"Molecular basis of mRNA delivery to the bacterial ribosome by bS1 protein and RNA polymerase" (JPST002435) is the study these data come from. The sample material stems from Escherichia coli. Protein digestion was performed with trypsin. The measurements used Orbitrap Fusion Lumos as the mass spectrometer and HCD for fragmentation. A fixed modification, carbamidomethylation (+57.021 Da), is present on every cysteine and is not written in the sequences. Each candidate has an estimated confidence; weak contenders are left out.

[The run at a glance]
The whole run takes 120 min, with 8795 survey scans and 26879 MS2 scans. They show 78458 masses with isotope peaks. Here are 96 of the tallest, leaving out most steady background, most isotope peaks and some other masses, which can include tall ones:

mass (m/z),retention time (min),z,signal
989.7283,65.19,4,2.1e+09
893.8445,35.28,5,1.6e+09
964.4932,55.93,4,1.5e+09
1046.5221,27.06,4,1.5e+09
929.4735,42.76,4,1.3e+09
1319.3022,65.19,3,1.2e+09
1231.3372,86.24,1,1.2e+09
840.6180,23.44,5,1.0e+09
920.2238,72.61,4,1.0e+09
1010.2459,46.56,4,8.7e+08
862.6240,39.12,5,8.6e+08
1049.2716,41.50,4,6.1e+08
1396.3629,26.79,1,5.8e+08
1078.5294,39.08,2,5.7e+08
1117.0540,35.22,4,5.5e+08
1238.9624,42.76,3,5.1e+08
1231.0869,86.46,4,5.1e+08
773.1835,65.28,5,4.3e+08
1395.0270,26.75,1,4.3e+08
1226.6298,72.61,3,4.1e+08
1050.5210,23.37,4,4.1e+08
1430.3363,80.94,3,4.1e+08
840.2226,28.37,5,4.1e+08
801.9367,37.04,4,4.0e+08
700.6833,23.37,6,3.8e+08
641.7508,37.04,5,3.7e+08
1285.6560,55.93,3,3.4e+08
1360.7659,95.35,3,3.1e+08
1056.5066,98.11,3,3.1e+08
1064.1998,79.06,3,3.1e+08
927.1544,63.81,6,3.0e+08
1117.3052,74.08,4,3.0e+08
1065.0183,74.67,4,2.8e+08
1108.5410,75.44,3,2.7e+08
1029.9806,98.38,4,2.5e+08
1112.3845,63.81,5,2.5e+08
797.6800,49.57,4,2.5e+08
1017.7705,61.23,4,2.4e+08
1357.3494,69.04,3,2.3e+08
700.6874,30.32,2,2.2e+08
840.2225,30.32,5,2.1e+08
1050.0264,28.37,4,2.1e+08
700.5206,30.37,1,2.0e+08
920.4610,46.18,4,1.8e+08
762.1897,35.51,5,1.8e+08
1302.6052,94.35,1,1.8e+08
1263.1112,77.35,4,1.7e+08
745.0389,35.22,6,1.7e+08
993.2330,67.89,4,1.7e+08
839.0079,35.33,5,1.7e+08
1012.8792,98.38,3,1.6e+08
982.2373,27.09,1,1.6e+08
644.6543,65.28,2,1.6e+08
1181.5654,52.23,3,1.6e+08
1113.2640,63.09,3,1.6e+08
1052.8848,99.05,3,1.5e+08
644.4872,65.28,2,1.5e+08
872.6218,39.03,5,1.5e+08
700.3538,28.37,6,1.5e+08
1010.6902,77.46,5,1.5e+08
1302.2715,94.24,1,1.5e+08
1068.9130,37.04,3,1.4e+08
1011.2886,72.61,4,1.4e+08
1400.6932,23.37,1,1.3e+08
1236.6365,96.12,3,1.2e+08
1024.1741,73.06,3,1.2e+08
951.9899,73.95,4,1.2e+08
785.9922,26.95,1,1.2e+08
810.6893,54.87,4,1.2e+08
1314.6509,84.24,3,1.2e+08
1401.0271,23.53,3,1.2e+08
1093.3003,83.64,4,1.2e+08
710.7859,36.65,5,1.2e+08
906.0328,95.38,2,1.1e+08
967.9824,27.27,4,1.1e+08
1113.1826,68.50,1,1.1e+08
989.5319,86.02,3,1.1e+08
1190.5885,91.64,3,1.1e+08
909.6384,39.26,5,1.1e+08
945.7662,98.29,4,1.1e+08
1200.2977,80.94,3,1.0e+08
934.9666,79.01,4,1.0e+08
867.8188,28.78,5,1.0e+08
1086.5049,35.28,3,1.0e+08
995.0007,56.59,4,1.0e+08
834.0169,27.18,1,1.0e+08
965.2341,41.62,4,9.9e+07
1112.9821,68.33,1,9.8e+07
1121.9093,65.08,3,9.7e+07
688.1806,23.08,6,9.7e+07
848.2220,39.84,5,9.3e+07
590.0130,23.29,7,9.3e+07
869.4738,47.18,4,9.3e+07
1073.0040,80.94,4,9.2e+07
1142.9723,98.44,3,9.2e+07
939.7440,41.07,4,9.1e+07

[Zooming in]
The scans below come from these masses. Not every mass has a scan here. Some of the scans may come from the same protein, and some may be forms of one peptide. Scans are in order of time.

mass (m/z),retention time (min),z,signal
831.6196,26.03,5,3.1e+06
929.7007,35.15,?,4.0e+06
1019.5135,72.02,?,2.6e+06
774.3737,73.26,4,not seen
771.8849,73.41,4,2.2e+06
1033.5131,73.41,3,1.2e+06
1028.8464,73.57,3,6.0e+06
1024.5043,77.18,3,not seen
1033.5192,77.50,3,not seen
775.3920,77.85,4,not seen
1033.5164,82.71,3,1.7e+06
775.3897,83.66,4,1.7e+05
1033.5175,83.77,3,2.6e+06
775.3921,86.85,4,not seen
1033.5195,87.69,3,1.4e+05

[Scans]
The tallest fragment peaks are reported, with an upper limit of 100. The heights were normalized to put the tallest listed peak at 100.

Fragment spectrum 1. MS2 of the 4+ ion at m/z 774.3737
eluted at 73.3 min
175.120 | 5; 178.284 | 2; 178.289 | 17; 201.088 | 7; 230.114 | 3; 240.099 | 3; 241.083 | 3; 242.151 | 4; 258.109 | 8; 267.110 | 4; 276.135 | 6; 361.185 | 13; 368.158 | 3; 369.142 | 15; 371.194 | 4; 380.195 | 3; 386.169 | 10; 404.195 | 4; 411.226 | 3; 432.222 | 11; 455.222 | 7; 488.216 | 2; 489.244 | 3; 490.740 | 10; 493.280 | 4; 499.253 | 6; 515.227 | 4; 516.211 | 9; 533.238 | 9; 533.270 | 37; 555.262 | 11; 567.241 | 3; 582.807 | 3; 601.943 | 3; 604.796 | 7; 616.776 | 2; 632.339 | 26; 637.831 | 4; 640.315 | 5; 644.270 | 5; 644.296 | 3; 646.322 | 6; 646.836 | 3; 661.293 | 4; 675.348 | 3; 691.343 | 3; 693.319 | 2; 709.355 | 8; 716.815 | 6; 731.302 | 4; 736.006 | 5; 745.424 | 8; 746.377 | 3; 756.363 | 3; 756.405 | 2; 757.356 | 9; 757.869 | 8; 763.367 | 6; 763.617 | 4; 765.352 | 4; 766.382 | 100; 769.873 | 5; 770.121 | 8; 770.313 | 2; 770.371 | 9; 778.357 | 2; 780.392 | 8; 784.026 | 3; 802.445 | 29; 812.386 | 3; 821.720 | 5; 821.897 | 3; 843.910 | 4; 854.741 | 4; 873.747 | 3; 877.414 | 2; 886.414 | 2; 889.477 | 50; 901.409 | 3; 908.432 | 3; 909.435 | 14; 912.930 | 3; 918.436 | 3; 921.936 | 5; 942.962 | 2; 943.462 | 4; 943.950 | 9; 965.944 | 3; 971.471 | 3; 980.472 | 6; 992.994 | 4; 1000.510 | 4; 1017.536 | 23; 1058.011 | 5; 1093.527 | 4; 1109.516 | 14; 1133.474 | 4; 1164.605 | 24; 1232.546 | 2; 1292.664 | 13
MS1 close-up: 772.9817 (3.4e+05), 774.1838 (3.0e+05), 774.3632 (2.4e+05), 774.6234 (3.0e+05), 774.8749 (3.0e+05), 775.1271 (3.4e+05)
Match: HEIISEAEAEVAEIQEQFQSGLVTAGER with an aluminium ion in place of three protons (+23.958 Da) (unlocalised)
How sure: probable
Protein: DNA-directed RNA polymerase subunit beta' (rpoC, P0A8T8)
Fragment ions:
175.12 y1 +R
361.19 y3 +GE
432.22 y4 +A
533.27 y5 +T
632.34 y6 +V
745.42 y7 +L
802.45 y8 +G
889.48 y9 +S
1017.54 y10 +Q
1164.61 y11 +F
582.81 y11^2+
1292.66 y12 +Q
646.84 y12^2+
908.43 y16^2+
943.95 y17^2+ +A
1058.01 y19^2+ +EV
1093.53 y20^2+ +A
267.11 b2 +HE
380.20 b3 +I
493.28 b4 +I
709.36 b6 +SE
780.39 b7 +A
909.44 b8 +E
455.22 b8^2+
980.47 b9 +A
490.74 b9^2+
1109.52 b10 +E
555.26 b10^2+
604.80 b11^2+ +V
640.32 b12^2+ +A
716.82 b13^2+ +E(al)
965.94 b17^2+
1000.51 y10-17
637.83 y12-18^2+
766.38 y14-18^2+
691.34 b6-18
769.87 prec-18^4+
770.12 prec-17^4+
201.09 int EA
230.11 int TAG
240.10 int QE-18
242.15 int IQ
258.11 int QE
276.14 int QF
368.16 int QEQ-18
371.19 int IQE
386.17 int QEQ
404.20 int QFQ
499.25 int IQEQ
533.24 int QEQF
770.37 prec-17^4+ M+1

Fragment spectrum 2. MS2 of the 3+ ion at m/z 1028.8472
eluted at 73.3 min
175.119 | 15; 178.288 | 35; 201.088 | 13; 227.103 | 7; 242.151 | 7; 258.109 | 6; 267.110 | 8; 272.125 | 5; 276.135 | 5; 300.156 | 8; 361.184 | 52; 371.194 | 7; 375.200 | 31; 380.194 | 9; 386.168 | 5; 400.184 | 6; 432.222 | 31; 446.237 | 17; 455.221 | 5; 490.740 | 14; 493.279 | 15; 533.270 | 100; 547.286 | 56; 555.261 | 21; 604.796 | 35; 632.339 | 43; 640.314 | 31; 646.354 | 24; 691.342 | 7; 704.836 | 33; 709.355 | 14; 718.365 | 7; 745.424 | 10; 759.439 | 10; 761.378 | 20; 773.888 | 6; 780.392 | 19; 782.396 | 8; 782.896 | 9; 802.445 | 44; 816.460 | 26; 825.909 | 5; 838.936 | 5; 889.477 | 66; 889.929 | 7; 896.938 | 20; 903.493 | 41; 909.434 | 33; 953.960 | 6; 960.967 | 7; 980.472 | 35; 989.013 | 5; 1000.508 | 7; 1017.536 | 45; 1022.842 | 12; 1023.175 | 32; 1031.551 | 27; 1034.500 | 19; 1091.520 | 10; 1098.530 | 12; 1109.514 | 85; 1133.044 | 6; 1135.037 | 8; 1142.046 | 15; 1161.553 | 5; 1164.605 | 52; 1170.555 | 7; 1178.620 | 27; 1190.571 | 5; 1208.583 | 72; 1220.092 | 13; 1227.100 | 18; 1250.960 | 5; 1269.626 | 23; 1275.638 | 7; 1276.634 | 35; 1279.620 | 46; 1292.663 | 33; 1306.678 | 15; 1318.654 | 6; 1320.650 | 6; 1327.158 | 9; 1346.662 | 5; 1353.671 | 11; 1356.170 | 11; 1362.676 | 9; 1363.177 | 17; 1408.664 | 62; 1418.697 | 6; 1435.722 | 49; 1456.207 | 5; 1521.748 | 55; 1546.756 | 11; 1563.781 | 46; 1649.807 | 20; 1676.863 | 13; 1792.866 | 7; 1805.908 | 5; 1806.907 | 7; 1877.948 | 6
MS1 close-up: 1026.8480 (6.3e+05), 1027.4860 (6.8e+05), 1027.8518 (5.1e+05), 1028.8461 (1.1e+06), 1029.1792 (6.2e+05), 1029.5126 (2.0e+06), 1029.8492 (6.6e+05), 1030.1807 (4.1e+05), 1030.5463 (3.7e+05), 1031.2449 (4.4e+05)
Relative to scan 1, this peptide measures about 9.95 Da lighter. The peaks in common include that scan's y5, y6, y7, y8, y9, y10, y11 and y12. Shifted by that mass, divided by the ion's charge: scan 1's b17^2+ to 960.97.
Match: HEIISEAEAEVAEIQE(me)QFQSGLVTAGER
How sure: probable
Protein: DNA-directed RNA polymerase subunit beta' (rpoC, P0A8T8)
Fragment ions:
175.12 y1 +R
361.18 y3 +GE
432.22 y4 +A
533.27 y5 +T
632.34 y6 +V
745.42 y7 +L
802.45 y8 +G
889.48 y9 +S
1017.54 y10 +Q
1164.61 y11 +F
1292.66 y12 +Q
1435.72 y13 +E(me)
718.37 y13^2+
1563.78 y14 +Q
782.40 y14^2+
1676.86 y15 +I
838.94 y15^2+
1805.91 y16 +E
267.11 b2 +HE
380.19 b3 +I
493.28 b4 +I
709.36 b6 +SE
780.39 b7 +A
909.43 b8 +E
455.22 b8^2+
980.47 b9 +A
490.74 b9^2+
1109.51 b10 +E
555.26 b10^2+
1208.58 b11 +V
604.80 b11^2+
1279.62 b12 +A
640.31 b12^2+
1408.66 b13 +E
704.84 b13^2+
1521.75 b14 +I
761.38 b14^2+
1649.81 b15 +Q
1792.87 b16 +E(me)
896.94 b16^2+
960.97 b17^2+ +Q
1034.50 b18^2+ +F
1098.53 b19^2+ +Q
1142.05 b20^2+ +S
1170.56 b21^2+ +G
1227.10 b22^2+ +L
1276.63 b23^2+ +V
1327.16 b24^2+ +T
1362.68 b25^2+ +A
1000.51 y10-17
1275.64 y12-17
1418.70 y13-17
1546.76 y14-17
773.89 y14-17^2+
691.34 b6-18
1190.57 b11-18
1133.04 b20-18^2+
1161.55 b21-18^2+
1318.65 b24-17^2+
1353.67 b25-18^2+
1022.84 prec-18^3+
1023.18 prec-17^3+
201.09 int EA
242.15 int IQ
258.11 int AGE
272.13 int QE(me)
276.14 int QF
300.16 int AEV
371.19 int EIQ
400.18 int QE(me)Q
782.90 y14^2+ M+1
1363.18 b25^2+ M+1
1806.91 y16 M+1

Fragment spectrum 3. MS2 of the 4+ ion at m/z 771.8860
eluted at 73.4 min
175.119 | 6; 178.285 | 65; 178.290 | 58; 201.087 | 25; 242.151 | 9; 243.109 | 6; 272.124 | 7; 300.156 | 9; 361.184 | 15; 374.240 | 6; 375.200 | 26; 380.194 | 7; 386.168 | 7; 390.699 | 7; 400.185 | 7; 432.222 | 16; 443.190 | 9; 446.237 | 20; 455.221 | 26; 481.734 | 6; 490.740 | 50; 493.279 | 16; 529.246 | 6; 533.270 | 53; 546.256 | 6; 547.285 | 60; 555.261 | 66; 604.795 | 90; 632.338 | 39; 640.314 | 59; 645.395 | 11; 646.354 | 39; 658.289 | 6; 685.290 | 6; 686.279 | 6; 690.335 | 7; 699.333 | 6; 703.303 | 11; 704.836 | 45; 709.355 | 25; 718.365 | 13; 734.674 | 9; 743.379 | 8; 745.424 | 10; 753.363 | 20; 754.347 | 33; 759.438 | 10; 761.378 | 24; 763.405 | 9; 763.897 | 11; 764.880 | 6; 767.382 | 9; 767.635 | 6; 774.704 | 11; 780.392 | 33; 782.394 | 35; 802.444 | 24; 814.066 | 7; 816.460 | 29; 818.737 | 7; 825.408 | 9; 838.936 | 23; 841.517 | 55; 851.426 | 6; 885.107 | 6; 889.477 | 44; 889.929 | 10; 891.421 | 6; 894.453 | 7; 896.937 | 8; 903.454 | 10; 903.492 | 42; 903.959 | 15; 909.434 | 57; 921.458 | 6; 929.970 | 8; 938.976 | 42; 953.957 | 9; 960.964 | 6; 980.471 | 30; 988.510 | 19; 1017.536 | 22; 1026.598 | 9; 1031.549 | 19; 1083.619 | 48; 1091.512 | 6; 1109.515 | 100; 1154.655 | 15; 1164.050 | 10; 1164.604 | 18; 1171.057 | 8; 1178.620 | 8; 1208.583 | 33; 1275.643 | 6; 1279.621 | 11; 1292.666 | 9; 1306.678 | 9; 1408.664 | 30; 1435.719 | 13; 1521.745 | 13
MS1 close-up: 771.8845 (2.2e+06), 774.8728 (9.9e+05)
Same neutral mass as scan 2, in a different charge state and at about the same time. Recurring here: that scan's y9, y10, y11, y12, y13, y13^2+, y14^2+ and y15^2+.
Match: HEIISEAEAEVAEIQE(me)QFQSGLVTAGER
How sure: favoured
Competing matches: HEIISEAEAEVAEIQEQFQSGLVTAGE(me)R [outside chance]
Protein: DNA-directed RNA polymerase subunit beta' (rpoC, P0A8T8)
Fragment ions (first sequence):
175.12 y1 +R
361.18 y3 +GE
432.22 y4 +A
533.27 y5 +T
632.34 y6 +V
745.42 y7 +L
802.44 y8 +G
889.48 y9 +S
1017.54 y10 +Q
1164.60 y11 +F
1292.67 y12 +Q
1435.72 y13 +E(me)
718.37 y13^2+
782.39 y14^2+ +Q
838.94 y15^2+ +I
903.45 y16^2+ +E
938.98 y17^2+ +A
988.51 y18^2+ +V
380.19 b3 +HEI
493.28 b4 +I
709.36 b6 +SE
780.39 b7 +A
390.70 b7^2+
909.43 b8 +E
455.22 b8^2+
980.47 b9 +A
490.74 b9^2+
1109.52 b10 +E
555.26 b10^2+
1208.58 b11 +V
604.80 b11^2+
1279.62 b12 +A
640.31 b12^2+
1408.66 b13 +E
704.84 b13^2+
1521.75 b14 +I
761.38 b14^2+
825.41 b15^2+ +Q
896.94 b16^2+ +E(me)
960.96 b17^2+ +Q
1275.64 y12-17
894.45 y16-18^2+
929.97 y17-18^2+
891.42 b8-18
481.73 b9-18^2+
1091.51 b10-18
546.26 b10-18^2+
767.38 prec-18^4+
767.64 prec-17^4+
201.09 int EA
242.15 int IQ
272.12 int QE(me)
300.16 int AEV
400.19 int QE(me)Q
903.96 y16^2+ M+1

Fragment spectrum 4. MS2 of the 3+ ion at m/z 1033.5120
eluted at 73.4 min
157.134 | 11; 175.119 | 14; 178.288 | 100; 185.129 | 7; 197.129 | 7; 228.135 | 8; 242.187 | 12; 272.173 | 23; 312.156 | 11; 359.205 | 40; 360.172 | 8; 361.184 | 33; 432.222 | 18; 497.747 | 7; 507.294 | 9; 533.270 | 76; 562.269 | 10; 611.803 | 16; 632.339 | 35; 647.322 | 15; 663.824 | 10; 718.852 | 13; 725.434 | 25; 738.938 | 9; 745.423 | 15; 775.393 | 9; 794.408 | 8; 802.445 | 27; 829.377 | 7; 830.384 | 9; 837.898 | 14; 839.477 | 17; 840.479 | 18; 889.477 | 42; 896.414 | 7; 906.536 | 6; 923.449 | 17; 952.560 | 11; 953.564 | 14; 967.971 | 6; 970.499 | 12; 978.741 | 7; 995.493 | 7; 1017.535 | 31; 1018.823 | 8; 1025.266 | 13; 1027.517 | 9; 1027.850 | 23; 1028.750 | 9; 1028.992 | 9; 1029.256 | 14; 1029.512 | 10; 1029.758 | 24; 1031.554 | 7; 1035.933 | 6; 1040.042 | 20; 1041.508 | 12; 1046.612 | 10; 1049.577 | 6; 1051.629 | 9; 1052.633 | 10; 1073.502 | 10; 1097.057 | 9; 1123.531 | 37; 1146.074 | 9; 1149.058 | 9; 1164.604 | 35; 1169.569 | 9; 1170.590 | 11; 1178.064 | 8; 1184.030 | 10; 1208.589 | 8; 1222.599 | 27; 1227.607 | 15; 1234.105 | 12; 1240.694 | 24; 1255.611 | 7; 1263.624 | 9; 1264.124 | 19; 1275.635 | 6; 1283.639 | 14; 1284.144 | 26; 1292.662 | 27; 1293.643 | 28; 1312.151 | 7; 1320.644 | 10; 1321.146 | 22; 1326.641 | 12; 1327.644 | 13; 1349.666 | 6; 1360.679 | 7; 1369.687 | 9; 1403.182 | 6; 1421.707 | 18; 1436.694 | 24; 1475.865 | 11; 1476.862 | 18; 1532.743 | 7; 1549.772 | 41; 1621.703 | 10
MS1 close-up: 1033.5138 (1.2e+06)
Compared with scan 2, the neutral mass is about 13.99 Da heavier. Recurring here: scan 2's y5, y6, y7, y8, y9, y10, y11 and y12. Moved by the same mass, divided by the ion's charge: scan 2's b8 to 923.45, b9^2+ to 497.75, b10 to 1123.53, b10^2+ to 562.27, b11 to 1222.60.
Match: HE(me)IISEAEAEVAE(me)IQEQFQSGLVTAGER
How sure: favoured
Competing matches: HEIISE(me)AEAEVAE(me)IQEQFQSGLVTAGER [outside chance]
Protein: DNA-directed RNA polymerase subunit beta' (rpoC, P0A8T8)
Fragment ions (first sequence):
175.12 y1 +R
361.18 y3 +GE
432.22 y4 +A
533.27 y5 +T
632.34 y6 +V
745.42 y7 +L
802.45 y8 +G
889.48 y9 +S
1017.54 y10 +Q
1164.60 y11 +F
1292.66 y12 +Q
1421.71 y13 +E
507.29 b4
794.41 b7 +SEA
923.45 b8 +E
497.75 b9^2+ +A
1123.53 b10 +E
562.27 b10^2+
1222.60 b11 +V
611.80 b11^2+
1293.64 b12 +A
647.32 b12^2+
1436.69 b13 +E(me)
718.85 b13^2+
1549.77 b14 +I
775.39 b14^2+
967.97 b17^2+ +QEQ
1041.51 b18^2+ +F
1149.06 b20^2+ +QS
1234.11 b22^2+ +GL
1283.64 b23^2+ +V
1369.69 b25^2+ +TA
1532.74 y14-17
1275.64 b12-18
1360.68 b25-18^2+
1027.52 prec-18^3+
1027.85 prec-17^3+
1284.14 b23^2+ M+1

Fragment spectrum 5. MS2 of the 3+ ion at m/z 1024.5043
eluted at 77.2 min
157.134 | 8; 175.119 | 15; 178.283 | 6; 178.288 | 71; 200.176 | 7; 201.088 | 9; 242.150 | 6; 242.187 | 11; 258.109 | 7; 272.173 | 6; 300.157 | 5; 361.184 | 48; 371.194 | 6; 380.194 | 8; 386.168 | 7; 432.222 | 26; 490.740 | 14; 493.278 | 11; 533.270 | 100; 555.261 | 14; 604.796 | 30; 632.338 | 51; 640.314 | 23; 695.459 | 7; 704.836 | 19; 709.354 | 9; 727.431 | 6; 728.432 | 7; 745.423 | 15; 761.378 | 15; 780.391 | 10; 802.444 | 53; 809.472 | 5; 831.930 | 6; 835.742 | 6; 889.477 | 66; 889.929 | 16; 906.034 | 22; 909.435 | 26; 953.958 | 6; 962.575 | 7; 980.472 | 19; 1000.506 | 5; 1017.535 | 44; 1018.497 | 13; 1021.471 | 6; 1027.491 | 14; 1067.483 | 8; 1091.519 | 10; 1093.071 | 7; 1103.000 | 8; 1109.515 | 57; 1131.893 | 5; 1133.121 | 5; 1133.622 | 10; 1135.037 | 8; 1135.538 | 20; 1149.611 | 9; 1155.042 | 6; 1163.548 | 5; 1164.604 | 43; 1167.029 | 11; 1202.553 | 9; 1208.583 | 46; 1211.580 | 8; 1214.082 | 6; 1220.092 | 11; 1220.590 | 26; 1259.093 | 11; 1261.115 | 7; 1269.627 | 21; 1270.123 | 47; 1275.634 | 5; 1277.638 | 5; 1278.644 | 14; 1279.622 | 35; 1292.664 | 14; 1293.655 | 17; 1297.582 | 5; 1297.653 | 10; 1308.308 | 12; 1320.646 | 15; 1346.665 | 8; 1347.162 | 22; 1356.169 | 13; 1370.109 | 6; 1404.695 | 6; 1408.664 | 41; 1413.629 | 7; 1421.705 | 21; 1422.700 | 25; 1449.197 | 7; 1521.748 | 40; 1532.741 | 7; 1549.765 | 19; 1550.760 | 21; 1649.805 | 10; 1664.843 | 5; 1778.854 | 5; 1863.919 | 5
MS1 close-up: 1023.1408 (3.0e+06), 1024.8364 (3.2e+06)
Match: HEIISEAEAEVAEIQEQFQSGLVTAGER with an M+1 precursor
How sure: probable
Protein: DNA-directed RNA polymerase subunit beta' (rpoC, P0A8T8)
Fragment ions:
175.12 y1 +R
361.18 y3 +GE
432.22 y4 +A
533.27 y5 +T
632.34 y6 +V
745.42 y7 +L
802.44 y8 +G
889.48 y9 +S
1017.54 y10 +Q
1164.60 y11 +F
1292.66 y12 +Q
1421.71 y13 +E
1549.77 y14 +Q
831.93 y15^2+ +I
380.19 b3 +HEI
493.28 b4 +I
709.35 b6 +SE
780.39 b7 +A
909.44 b8 +E
980.47 b9 +A
490.74 b9^2+
1109.52 b10 +E
555.26 b10^2+
1208.58 b11 +V
604.80 b11^2+
1279.62 b12 +A
640.31 b12^2+
1408.66 b13 +E
704.84 b13^2+
1521.75 b14 +I
761.38 b14^2+
1649.81 b15 +Q
1778.85 b16 +E
889.93 b16^2+
953.96 b17^2+ +Q
1027.49 b18^2+ +F
1091.52 b19^2+ +Q
1135.04 b20^2+ +S
1163.55 b21^2+ +G
1220.09 b22^2+ +L
1269.63 b23^2+ +V
1000.51 y10-17
1275.63 y12-17
1532.74 y14-17
1155.04 b21-17^2+
1211.58 b22-17^2+
1261.12 b23-17^2+
1346.67 b25-18^2+
1347.16 b25-17^2+
1018.50 prec-17^3+
201.09 int EA
242.15 int IQ
258.11 int QE
300.16 int AEV
371.19 int EIQ
386.17 int QEQ
1135.54 b20^2+ M+1
1220.59 b22^2+ M+1
1270.12 b23^2+ M+1
1422.70 y13 M+1
1550.76 y14 M+1

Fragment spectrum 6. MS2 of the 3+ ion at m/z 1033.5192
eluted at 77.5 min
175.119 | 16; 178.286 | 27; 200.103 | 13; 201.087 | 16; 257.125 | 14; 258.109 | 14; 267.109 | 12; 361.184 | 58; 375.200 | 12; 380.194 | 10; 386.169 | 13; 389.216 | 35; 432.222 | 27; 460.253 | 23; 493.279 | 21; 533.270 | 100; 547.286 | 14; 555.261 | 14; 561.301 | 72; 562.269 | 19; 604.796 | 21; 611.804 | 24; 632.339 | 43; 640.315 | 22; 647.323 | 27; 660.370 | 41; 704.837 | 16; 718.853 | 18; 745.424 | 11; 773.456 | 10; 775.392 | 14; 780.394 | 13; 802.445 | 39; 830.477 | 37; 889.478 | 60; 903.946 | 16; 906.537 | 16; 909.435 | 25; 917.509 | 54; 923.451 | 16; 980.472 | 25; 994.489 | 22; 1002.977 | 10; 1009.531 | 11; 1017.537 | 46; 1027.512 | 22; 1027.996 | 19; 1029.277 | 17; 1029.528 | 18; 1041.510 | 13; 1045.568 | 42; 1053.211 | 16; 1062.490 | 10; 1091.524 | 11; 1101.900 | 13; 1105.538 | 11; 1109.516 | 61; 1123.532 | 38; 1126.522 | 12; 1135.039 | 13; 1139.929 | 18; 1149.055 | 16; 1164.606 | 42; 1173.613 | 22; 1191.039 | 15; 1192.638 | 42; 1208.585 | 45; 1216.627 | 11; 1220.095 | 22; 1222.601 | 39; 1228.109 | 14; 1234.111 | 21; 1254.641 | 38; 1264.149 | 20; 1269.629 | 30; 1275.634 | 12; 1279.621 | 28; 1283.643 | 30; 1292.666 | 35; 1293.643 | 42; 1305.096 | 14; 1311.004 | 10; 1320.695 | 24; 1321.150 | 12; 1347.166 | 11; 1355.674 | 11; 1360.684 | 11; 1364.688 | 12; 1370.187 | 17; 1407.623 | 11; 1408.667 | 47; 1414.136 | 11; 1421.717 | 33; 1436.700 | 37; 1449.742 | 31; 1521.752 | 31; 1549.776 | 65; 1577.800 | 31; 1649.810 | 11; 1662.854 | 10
Match: HEIISEAEAE(me)VAE(me)IQEQFQSGLVTAGER
How sure: uncertain
Competing matches: HEIISEAE(me)AEVAE(me)IQEQFQSGLVTAGER [uncertain]
Protein: DNA-directed RNA polymerase subunit beta' (rpoC, P0A8T8)
Fragment ions (first sequence):
175.12 y1 +R
361.18 y3 +GE
432.22 y4 +A
533.27 y5 +T
632.34 y6 +V
745.42 y7 +L
802.45 y8 +G
889.48 y9 +S
1017.54 y10 +Q
1164.61 y11 +F
1292.67 y12 +Q
1421.72 y13 +E
1662.85 y15 +IQ
267.11 b2 +HE
380.19 b3 +I
493.28 b4 +I
780.39 b7 +SEA
909.44 b8 +E
980.47 b9 +A
1123.53 b10 +E(me)
562.27 b10^2+
1222.60 b11 +V
611.80 b11^2+
1293.64 b12 +A
647.32 b12^2+
1436.70 b13 +E(me)
718.85 b13^2+
1549.78 b14 +I
775.39 b14^2+
903.95 b16^2+ +QE
1041.51 b18^2+ +QF
1105.54 b19^2+ +Q
1149.06 b20^2+ +S
1234.11 b22^2+ +GL
1283.64 b23^2+ +V
1275.63 b12-18
1360.68 b25-18^2+
1027.51 prec-18^3+
201.09 int EA
258.11 int QE
386.17 int QEQ

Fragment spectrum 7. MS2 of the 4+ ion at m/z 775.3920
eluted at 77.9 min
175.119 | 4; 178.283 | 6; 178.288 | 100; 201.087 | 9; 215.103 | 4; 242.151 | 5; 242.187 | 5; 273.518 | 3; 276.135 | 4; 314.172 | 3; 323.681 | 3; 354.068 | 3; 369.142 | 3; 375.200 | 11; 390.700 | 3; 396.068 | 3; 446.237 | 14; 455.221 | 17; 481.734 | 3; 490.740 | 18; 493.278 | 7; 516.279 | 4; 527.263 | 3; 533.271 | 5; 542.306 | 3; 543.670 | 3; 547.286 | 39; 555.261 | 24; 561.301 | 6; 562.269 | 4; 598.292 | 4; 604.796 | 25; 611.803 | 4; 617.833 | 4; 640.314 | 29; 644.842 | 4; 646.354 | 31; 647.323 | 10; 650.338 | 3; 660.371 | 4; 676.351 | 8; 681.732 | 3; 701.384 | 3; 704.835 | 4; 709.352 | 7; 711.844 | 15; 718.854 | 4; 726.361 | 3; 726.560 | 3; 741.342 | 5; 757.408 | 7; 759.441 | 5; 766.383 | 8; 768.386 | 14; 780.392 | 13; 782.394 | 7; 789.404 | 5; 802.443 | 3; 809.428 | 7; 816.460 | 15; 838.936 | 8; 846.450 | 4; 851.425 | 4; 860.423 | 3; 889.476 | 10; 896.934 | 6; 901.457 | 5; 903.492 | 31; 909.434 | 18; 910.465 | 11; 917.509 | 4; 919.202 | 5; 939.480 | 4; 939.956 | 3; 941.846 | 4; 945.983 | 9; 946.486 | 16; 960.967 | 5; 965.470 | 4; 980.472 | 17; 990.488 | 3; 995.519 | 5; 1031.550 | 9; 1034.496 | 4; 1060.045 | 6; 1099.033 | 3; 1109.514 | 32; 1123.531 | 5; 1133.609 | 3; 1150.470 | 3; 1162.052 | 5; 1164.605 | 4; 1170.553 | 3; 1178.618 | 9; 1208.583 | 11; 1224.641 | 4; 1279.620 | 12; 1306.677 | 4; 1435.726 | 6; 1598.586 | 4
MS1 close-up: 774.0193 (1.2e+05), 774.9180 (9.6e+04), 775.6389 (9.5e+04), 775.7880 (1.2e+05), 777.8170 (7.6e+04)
Against scan 2, this peptide measures about 14.02 Da heavier. Recurring here: scan 2's b16^2+, b17^2+, b18^2+, b21^2+, y1, y13, y14^2+ and y15^2+. Moved by the same mass, divided by the ion's charge: scan 2's b13^2+ to 711.84, b14^2+ to 768.39, y3 to 375.20, y4 to 446.24, y5 to 547.29.
Match: HEIISEAEAEVAE(me)IQEQFQSGLVTAGE(me)R
How sure: probable
Protein: DNA-directed RNA polymerase subunit beta' (rpoC, P0A8T8)
Fragment ions:
175.12 y1 +R
375.20 y3 +GE(me)
446.24 y4 +A
547.29 y5 +T
646.35 y6 +V
323.68 y6^2+
759.44 y7 +L
816.46 y8 +G
903.49 y9 +S
1031.55 y10 +Q
516.28 y10^2+
1178.62 y11 +F
1306.68 y12 +Q
1435.73 y13 +E
782.39 y14^2+ +Q
838.94 y15^2+ +I
910.47 y16^2+ +E(me)
945.98 y17^2+ +A
995.52 y18^2+ +V
1060.05 y19^2+ +E
493.28 b4
709.35 b6 +SE
780.39 b7 +A
390.70 b7^2+
909.43 b8 +E
455.22 b8^2+
980.47 b9 +A
490.74 b9^2+
1109.51 b10 +E
555.26 b10^2+
1208.58 b11 +V
604.80 b11^2+
1279.62 b12 +A
640.31 b12^2+
711.84 b13^2+ +E(me)
768.39 b14^2+ +I
896.93 b16^2+ +QE
960.97 b17^2+ +Q
1034.50 b18^2+ +F
1170.55 b21^2+ +QSG
644.84 y12-18^2+
901.46 y16-18^2+
481.73 b9-18^2+
1162.05 b21-17^2+
201.09 int EA
215.10 int AE(me)
242.15 int IQ
276.14 int QF
314.17 int VAE(me)
946.49 y17^2+ M+1

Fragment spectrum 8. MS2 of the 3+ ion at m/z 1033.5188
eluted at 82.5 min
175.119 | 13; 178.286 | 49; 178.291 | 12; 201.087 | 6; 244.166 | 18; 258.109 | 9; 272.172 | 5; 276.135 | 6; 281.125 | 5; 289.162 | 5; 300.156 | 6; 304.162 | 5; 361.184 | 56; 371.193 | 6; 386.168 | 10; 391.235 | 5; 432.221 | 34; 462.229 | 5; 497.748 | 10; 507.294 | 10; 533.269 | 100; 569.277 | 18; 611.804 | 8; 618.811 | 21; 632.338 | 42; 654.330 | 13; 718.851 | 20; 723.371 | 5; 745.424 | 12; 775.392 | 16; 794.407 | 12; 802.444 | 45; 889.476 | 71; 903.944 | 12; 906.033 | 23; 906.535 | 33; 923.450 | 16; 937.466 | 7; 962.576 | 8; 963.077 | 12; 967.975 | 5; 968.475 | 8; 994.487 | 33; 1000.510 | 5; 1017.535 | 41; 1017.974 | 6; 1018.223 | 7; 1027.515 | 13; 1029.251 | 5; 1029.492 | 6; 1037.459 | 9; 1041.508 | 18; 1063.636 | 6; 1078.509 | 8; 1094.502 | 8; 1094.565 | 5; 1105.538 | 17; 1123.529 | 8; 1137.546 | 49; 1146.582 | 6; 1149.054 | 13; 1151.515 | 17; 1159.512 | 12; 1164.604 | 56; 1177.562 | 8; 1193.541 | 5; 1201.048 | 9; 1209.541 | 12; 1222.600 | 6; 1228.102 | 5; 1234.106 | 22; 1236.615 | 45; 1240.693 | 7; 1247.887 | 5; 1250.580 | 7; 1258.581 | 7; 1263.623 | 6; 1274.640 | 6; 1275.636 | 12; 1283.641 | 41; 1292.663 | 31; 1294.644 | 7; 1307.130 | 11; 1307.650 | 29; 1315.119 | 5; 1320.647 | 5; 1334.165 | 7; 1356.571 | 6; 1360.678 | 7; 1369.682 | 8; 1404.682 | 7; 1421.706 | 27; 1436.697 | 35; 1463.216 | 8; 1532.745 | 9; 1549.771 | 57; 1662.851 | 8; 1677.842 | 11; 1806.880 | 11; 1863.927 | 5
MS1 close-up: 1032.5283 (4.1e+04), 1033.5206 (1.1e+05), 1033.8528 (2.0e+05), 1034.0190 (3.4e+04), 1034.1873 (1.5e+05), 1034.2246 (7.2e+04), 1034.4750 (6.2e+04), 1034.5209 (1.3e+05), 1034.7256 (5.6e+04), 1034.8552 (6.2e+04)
Against scan 2, the neutral mass is about 14.01 Da heavier. The peaks in common include scan 2's y5, y6, y7, y8, y9, y10, y11 and y12. Moved by the same mass: that scan's b2 to 281.13, b4 to 507.29, b6 to 723.37, b7 to 794.41, b8 to 923.45.
Match: HE(me)IISEAEAE(me)VAEIQEQFQSGLVTAGER
How sure: probable
Protein: DNA-directed RNA polymerase subunit beta' (rpoC, P0A8T8)
Fragment ions:
175.12 y1 +R
304.16 y2 +E
361.18 y3 +G
432.22 y4 +A
533.27 y5 +T
632.34 y6 +V
745.42 y7 +L
802.44 y8 +G
889.48 y9 +S
1017.54 y10 +Q
1164.60 y11 +F
1292.66 y12 +Q
1421.71 y13 +E
1662.85 y15 +IQ
281.13 b2 +HE(me)
507.29 b4 +II
723.37 b6 +SE
794.41 b7 +A
923.45 b8 +E
462.23 b8^2+
994.49 b9 +A
497.75 b9^2+
1137.55 b10 +E(me)
569.28 b10^2+
1236.62 b11 +V
618.81 b11^2+
1307.65 b12 +A
654.33 b12^2+
1436.70 b13 +E
718.85 b13^2+
1549.77 b14 +I
775.39 b14^2+
1677.84 b15 +Q
1806.88 b16 +E
903.94 b16^2+
967.98 b17^2+ +Q
1041.51 b18^2+ +F
1105.54 b19^2+ +Q
1149.05 b20^2+ +S
1177.56 b21^2+ +G
1234.11 b22^2+ +L
1283.64 b23^2+ +V
1334.17 b24^2+ +T
1369.68 b25^2+ +A
1000.51 y10-17
1275.64 y12-17
1404.68 y13-17
1532.75 y14-17
1360.68 b25-18^2+
1027.52 prec-18^3+
201.09 int EA
258.11 int QE
276.14 int QF
300.16 int VAE
371.19 int EIQ
386.17 int QEQ
968.48 b17^2+ M+1

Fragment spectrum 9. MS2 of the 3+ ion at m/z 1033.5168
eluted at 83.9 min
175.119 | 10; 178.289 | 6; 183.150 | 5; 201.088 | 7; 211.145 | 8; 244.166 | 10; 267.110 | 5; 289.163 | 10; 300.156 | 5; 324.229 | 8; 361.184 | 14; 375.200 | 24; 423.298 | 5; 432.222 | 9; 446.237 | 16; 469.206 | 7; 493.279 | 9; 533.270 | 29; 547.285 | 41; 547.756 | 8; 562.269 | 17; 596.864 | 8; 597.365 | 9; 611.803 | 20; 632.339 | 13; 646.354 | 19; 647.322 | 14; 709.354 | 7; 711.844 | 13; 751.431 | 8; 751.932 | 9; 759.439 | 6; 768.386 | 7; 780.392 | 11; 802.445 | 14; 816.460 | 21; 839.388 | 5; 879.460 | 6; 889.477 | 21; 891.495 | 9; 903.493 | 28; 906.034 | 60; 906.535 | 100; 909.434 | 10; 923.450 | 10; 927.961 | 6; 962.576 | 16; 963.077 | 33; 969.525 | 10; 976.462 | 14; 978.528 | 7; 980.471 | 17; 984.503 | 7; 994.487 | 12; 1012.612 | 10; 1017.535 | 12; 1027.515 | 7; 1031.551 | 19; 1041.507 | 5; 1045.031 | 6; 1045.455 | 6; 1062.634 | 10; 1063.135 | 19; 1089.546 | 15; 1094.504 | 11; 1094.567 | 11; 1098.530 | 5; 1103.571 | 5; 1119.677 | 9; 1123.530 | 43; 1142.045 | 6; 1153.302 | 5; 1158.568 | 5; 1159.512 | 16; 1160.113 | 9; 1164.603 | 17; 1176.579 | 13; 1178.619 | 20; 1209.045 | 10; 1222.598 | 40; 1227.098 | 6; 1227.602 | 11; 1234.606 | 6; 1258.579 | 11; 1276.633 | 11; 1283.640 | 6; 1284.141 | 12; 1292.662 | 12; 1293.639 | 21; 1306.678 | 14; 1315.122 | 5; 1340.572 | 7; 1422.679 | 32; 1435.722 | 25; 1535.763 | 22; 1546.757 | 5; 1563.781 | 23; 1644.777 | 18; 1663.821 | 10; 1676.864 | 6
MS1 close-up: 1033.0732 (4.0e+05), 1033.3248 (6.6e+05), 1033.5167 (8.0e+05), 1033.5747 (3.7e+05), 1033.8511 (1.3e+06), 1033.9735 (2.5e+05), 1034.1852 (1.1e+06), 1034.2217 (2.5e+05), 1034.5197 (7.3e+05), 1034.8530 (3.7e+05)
Same precursor as scan 8. A modification may sit on another residue here, which would move the fragments between the two sites. Recurring here: that scan's b8, b9 and y1.
Match: HEIISEAE(me)AEVAEIQEQFQSGLVTAGE(me)R
How sure: uncertain
Competing matches: HEIISEAEAE(me)VAEIQEQFQSGLVTAGE(me)R [outside chance]
Protein: DNA-directed RNA polymerase subunit beta' (rpoC, P0A8T8)
Fragment ions (first sequence):
175.12 y1 +R
375.20 y3 +GE(me)
446.24 y4 +A
547.29 y5 +T
646.35 y6 +V
759.44 y7 +L
816.46 y8 +G
903.49 y9 +S
1031.55 y10 +Q
1178.62 y11 +F
1306.68 y12 +Q
1435.72 y13 +E
1563.78 y14 +Q
1676.86 y15 +I
267.11 b2 +HE
493.28 b4 +II
709.35 b6 +SE
780.39 b7 +A
923.45 b8 +E(me)
994.49 b9 +A
1123.53 b10 +E
562.27 b10^2+
1222.60 b11 +V
611.80 b11^2+
1293.64 b12 +A
647.32 b12^2+
1422.68 b13 +E
711.84 b13^2+
1535.76 b14 +I
768.39 b14^2+
1663.82 b15 +Q
1098.53 b19^2+
1142.05 b20^2+ +S
1227.10 b22^2+ +GL
1276.63 b23^2+ +V
1546.76 y14-17
1027.52 prec-18^3+
201.09 int EA
300.16 int AEV
1227.60 b22^2+ M+1

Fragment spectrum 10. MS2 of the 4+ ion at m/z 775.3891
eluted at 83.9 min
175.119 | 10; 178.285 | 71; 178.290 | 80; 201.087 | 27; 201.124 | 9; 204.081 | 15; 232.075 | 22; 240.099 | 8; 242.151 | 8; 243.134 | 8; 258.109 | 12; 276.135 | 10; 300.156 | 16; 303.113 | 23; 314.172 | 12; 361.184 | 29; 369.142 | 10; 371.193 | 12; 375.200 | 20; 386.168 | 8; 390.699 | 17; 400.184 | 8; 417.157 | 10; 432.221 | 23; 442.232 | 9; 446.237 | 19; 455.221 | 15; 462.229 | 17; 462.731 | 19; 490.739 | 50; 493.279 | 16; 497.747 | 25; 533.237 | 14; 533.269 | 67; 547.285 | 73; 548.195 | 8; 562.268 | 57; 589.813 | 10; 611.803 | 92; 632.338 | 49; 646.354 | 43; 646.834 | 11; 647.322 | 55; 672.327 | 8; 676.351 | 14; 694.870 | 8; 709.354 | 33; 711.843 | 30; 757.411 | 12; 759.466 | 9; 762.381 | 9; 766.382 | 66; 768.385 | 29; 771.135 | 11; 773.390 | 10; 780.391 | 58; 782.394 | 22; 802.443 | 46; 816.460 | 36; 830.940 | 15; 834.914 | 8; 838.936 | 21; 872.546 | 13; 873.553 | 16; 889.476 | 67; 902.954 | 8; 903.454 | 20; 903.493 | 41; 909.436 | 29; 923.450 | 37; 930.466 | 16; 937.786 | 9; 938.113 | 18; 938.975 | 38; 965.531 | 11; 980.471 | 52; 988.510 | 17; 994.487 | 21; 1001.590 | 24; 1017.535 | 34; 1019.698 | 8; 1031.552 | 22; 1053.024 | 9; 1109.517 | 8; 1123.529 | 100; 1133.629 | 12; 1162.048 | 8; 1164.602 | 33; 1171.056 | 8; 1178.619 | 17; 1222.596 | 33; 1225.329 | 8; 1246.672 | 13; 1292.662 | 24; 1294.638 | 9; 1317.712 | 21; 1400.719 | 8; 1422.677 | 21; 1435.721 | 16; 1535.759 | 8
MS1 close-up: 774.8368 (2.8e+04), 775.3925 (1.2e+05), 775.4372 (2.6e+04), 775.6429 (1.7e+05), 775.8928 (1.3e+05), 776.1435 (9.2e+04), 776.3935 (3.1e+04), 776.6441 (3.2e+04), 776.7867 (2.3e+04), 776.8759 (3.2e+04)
The same neutral mass as scan 8, at another charge. A modification may sit on another residue here, which would move the fragments between the two sites. Recurring here: scan 8's y4, y5, y6, y8, y9, y10, y11 and y12.
Match: HEIISEAE(me)AEVAEIQE(me)QFQSGLVTAGER
How sure: uncertain
Competing matches: HEIISEAEAE(me)VAEIQE(me)QFQSGLVTAGER [outside chance]; HEIISEAE(me)AEVAEIQEQFQSGLVTAGE(me)R [outside chance]
Protein: DNA-directed RNA polymerase subunit beta' (rpoC, P0A8T8)
Fragment ions (first sequence):
175.12 y1 +R
361.18 y3 +GE
432.22 y4 +A
533.27 y5 +T
632.34 y6 +V
802.44 y8 +GL
889.48 y9 +S
1017.54 y10 +Q
1164.60 y11 +F
1292.66 y12 +Q
646.83 y12^2+
1435.72 y13 +E(me)
782.39 y14^2+ +Q
838.94 y15^2+ +I
903.45 y16^2+ +E
938.98 y17^2+ +A
988.51 y18^2+ +V
1053.02 y19^2+ +E
493.28 b4
709.35 b6 +SE
780.39 b7 +A
390.70 b7^2+
923.45 b8 +E(me)
462.23 b8^2+
994.49 b9 +A
497.75 b9^2+
1123.53 b10 +E
562.27 b10^2+
1222.60 b11 +V
611.80 b11^2+
647.32 b12^2+ +A
1422.68 b13 +E
711.84 b13^2+
1535.76 b14 +I
768.39 b14^2+
773.39 y14-18^2+
930.47 y17-17^2+
1294.64 y24-18^2+
762.38 b7-18
771.14 prec-17^4+
201.09 int EA
201.12 int IS
240.10 int AGE-18
242.15 int IQ
243.13 int EI
258.11 int AGE
276.14 int QF
300.16 int AEV
314.17 int AEI
371.19 int EIQ
400.18 int QE(me)Q
442.23 int AEIQ
462.73 b8^2+ M+1

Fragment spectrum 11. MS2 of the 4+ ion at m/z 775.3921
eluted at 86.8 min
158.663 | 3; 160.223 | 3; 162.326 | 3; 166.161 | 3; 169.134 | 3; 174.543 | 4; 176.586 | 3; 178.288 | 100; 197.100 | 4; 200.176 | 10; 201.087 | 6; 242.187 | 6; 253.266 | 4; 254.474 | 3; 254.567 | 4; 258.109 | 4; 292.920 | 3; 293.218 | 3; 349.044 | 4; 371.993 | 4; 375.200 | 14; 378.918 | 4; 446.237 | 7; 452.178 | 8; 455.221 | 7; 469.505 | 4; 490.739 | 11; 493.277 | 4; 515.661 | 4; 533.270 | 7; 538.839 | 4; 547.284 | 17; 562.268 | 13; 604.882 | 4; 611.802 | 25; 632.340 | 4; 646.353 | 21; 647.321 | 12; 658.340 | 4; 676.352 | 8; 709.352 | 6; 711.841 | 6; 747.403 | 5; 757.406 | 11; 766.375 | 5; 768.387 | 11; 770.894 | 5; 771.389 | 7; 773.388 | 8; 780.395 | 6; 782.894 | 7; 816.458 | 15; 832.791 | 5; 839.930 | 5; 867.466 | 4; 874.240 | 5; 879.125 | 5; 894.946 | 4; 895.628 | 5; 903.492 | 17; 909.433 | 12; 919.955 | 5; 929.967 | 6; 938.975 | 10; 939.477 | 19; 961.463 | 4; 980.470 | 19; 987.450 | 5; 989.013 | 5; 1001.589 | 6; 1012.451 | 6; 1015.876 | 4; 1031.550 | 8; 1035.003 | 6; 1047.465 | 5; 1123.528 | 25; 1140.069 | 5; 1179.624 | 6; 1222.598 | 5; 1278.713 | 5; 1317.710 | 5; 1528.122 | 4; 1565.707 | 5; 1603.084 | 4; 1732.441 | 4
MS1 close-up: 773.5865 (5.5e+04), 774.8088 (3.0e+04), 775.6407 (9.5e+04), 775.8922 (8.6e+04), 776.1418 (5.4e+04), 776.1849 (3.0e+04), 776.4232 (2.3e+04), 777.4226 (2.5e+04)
The same precursor as scan 7, but 9 min later. A modification may sit on another residue here, which would move the fragments between the two sites. Shared peaks include scan 7's b14^2+, y3, y4, y5, y6, y8, y9 and y10.
Match: HEIISEAEAE(me)VAEIQEQFQSGLVTAGE(me)R
How sure: probable
Protein: DNA-directed RNA polymerase subunit beta' (rpoC, P0A8T8)
Fragment ions:
375.20 y3 +GE(me)R
446.24 y4 +A
547.28 y5 +T
646.35 y6 +V
816.46 y8 +GL
903.49 y9 +S
1031.55 y10 +Q
938.98 y17^2+
493.28 b4
709.35 b6 +SE
780.40 b7 +A
909.43 b8 +E
455.22 b8^2+
980.47 b9 +A
490.74 b9^2+
1123.53 b10 +E(me)
562.27 b10^2+
1222.60 b11 +V
611.80 b11^2+
647.32 b12^2+ +A
711.84 b13^2+ +E
768.39 b14^2+ +I
773.39 y14-18^2+
894.95 y16-17^2+
929.97 y17-18^2+
201.09 int EA
258.11 int QE
939.48 y17^2+ M+1

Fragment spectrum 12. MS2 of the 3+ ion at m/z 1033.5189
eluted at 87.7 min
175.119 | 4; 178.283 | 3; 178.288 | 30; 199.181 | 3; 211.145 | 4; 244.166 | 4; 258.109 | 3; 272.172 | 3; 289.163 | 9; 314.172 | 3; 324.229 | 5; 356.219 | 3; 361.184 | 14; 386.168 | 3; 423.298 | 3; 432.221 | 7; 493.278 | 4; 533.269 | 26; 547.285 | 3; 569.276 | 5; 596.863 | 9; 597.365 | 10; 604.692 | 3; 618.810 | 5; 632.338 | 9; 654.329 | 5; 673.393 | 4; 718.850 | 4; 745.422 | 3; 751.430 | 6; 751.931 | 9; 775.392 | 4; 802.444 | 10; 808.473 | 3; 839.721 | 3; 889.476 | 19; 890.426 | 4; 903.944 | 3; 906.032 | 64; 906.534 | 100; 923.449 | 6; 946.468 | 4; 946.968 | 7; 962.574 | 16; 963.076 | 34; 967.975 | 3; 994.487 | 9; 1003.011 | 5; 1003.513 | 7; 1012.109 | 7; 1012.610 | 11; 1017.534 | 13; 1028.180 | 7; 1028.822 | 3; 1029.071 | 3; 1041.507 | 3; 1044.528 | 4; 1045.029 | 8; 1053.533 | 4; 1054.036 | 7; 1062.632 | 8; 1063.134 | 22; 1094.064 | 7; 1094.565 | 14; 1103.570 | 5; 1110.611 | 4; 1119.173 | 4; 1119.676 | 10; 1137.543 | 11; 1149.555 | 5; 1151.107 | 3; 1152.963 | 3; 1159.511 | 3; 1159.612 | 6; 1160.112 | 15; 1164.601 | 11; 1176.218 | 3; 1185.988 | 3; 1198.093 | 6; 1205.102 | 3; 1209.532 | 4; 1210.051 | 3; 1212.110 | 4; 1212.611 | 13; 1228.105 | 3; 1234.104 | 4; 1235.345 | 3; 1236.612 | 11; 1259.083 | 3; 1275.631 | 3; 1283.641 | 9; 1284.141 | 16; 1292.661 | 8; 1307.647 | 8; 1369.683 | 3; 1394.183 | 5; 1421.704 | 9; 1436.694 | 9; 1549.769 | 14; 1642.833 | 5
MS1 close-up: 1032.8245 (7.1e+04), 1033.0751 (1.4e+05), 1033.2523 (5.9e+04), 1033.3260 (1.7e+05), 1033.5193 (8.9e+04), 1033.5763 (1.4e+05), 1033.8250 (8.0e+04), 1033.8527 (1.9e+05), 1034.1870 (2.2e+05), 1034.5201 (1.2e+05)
Match: HEIISE(me)AEAE(me)VAEIQEQFQSGLVTAGER
How sure: uncertain
Competing matches: HEIISEAE(me)AE(me)VAEIQEQFQSGLVTAGER [uncertain]
Protein: DNA-directed RNA polymerase subunit beta' (rpoC, P0A8T8)
Fragment ions (first sequence):
175.12 y1 +R
361.18 y3 +GE
432.22 y4 +A
533.27 y5 +T
632.34 y6 +V
745.42 y7 +L
802.44 y8 +G
889.48 y9 +S
1017.53 y10 +Q
1164.60 y11 +F
1292.66 y12 +Q
1421.70 y13 +E
493.28 b4
923.45 b8
994.49 b9 +A
1137.54 b10 +E(me)
569.28 b10^2+
1236.61 b11 +V
618.81 b11^2+
1307.65 b12 +A
654.33 b12^2+
1436.69 b13 +E
718.85 b13^2+
1549.77 b14 +I
775.39 b14^2+
903.94 b16^2+ +QE
967.98 b17^2+ +Q
1041.51 b18^2+ +F
1234.10 b22^2+
1283.64 b23^2+ +V
1369.68 b25^2+ +TA
1275.63 y12-17
1044.53 y19-17^2+
258.11 int AGE
314.17 int AE(me)V
356.22 int EII
386.17 int QEQ
1045.03 y19-17^2+ M+1
1284.14 b23^2+ M+1

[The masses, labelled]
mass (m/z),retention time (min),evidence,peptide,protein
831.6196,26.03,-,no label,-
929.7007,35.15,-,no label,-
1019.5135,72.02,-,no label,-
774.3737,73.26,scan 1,HEIISEAEAEVAEIQEQFQSGLVTAGER + an aluminium ion in place of three protons (+23.958 Da) (site open),rpoC
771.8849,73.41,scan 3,HEIISEAEAEVAEIQE(me)QFQSGLVTAGER (site uncertain),rpoC
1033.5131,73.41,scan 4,HE(me)IISEAEAEVAE(me)IQEQFQSGLVTAGER (site uncertain),rpoC
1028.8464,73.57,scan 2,HEIISEAEAEVAEIQE(me)QFQSGLVTAGER,rpoC
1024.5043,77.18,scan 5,HEIISEAEAEVAEIQEQFQSGLVTAGER with an M+1 precursor,rpoC
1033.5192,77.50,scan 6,HEIISEAEAE(me)VAE(me)IQEQFQSGLVTAGER (site uncertain),rpoC
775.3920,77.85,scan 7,HEIISEAEAEVAE(me)IQEQFQSGLVTAGE(me)R,rpoC
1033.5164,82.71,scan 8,HE(me)IISEAEAE(me)VAEIQEQFQSGLVTAGER,rpoC
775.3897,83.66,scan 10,HEIISEAE(me)AEVAEIQE(me)QFQSGLVTAGER (site uncertain),rpoC
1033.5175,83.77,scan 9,HEIISEAE(me)AEVAEIQEQFQSGLVTAGE(me)R (site uncertain),rpoC
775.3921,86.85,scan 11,HEIISEAEAE(me)VAEIQEQFQSGLVTAGE(me)R,rpoC
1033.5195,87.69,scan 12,HEIISE(me)AEAE(me)VAEIQEQFQSGLVTAGER (site uncertain),rpoC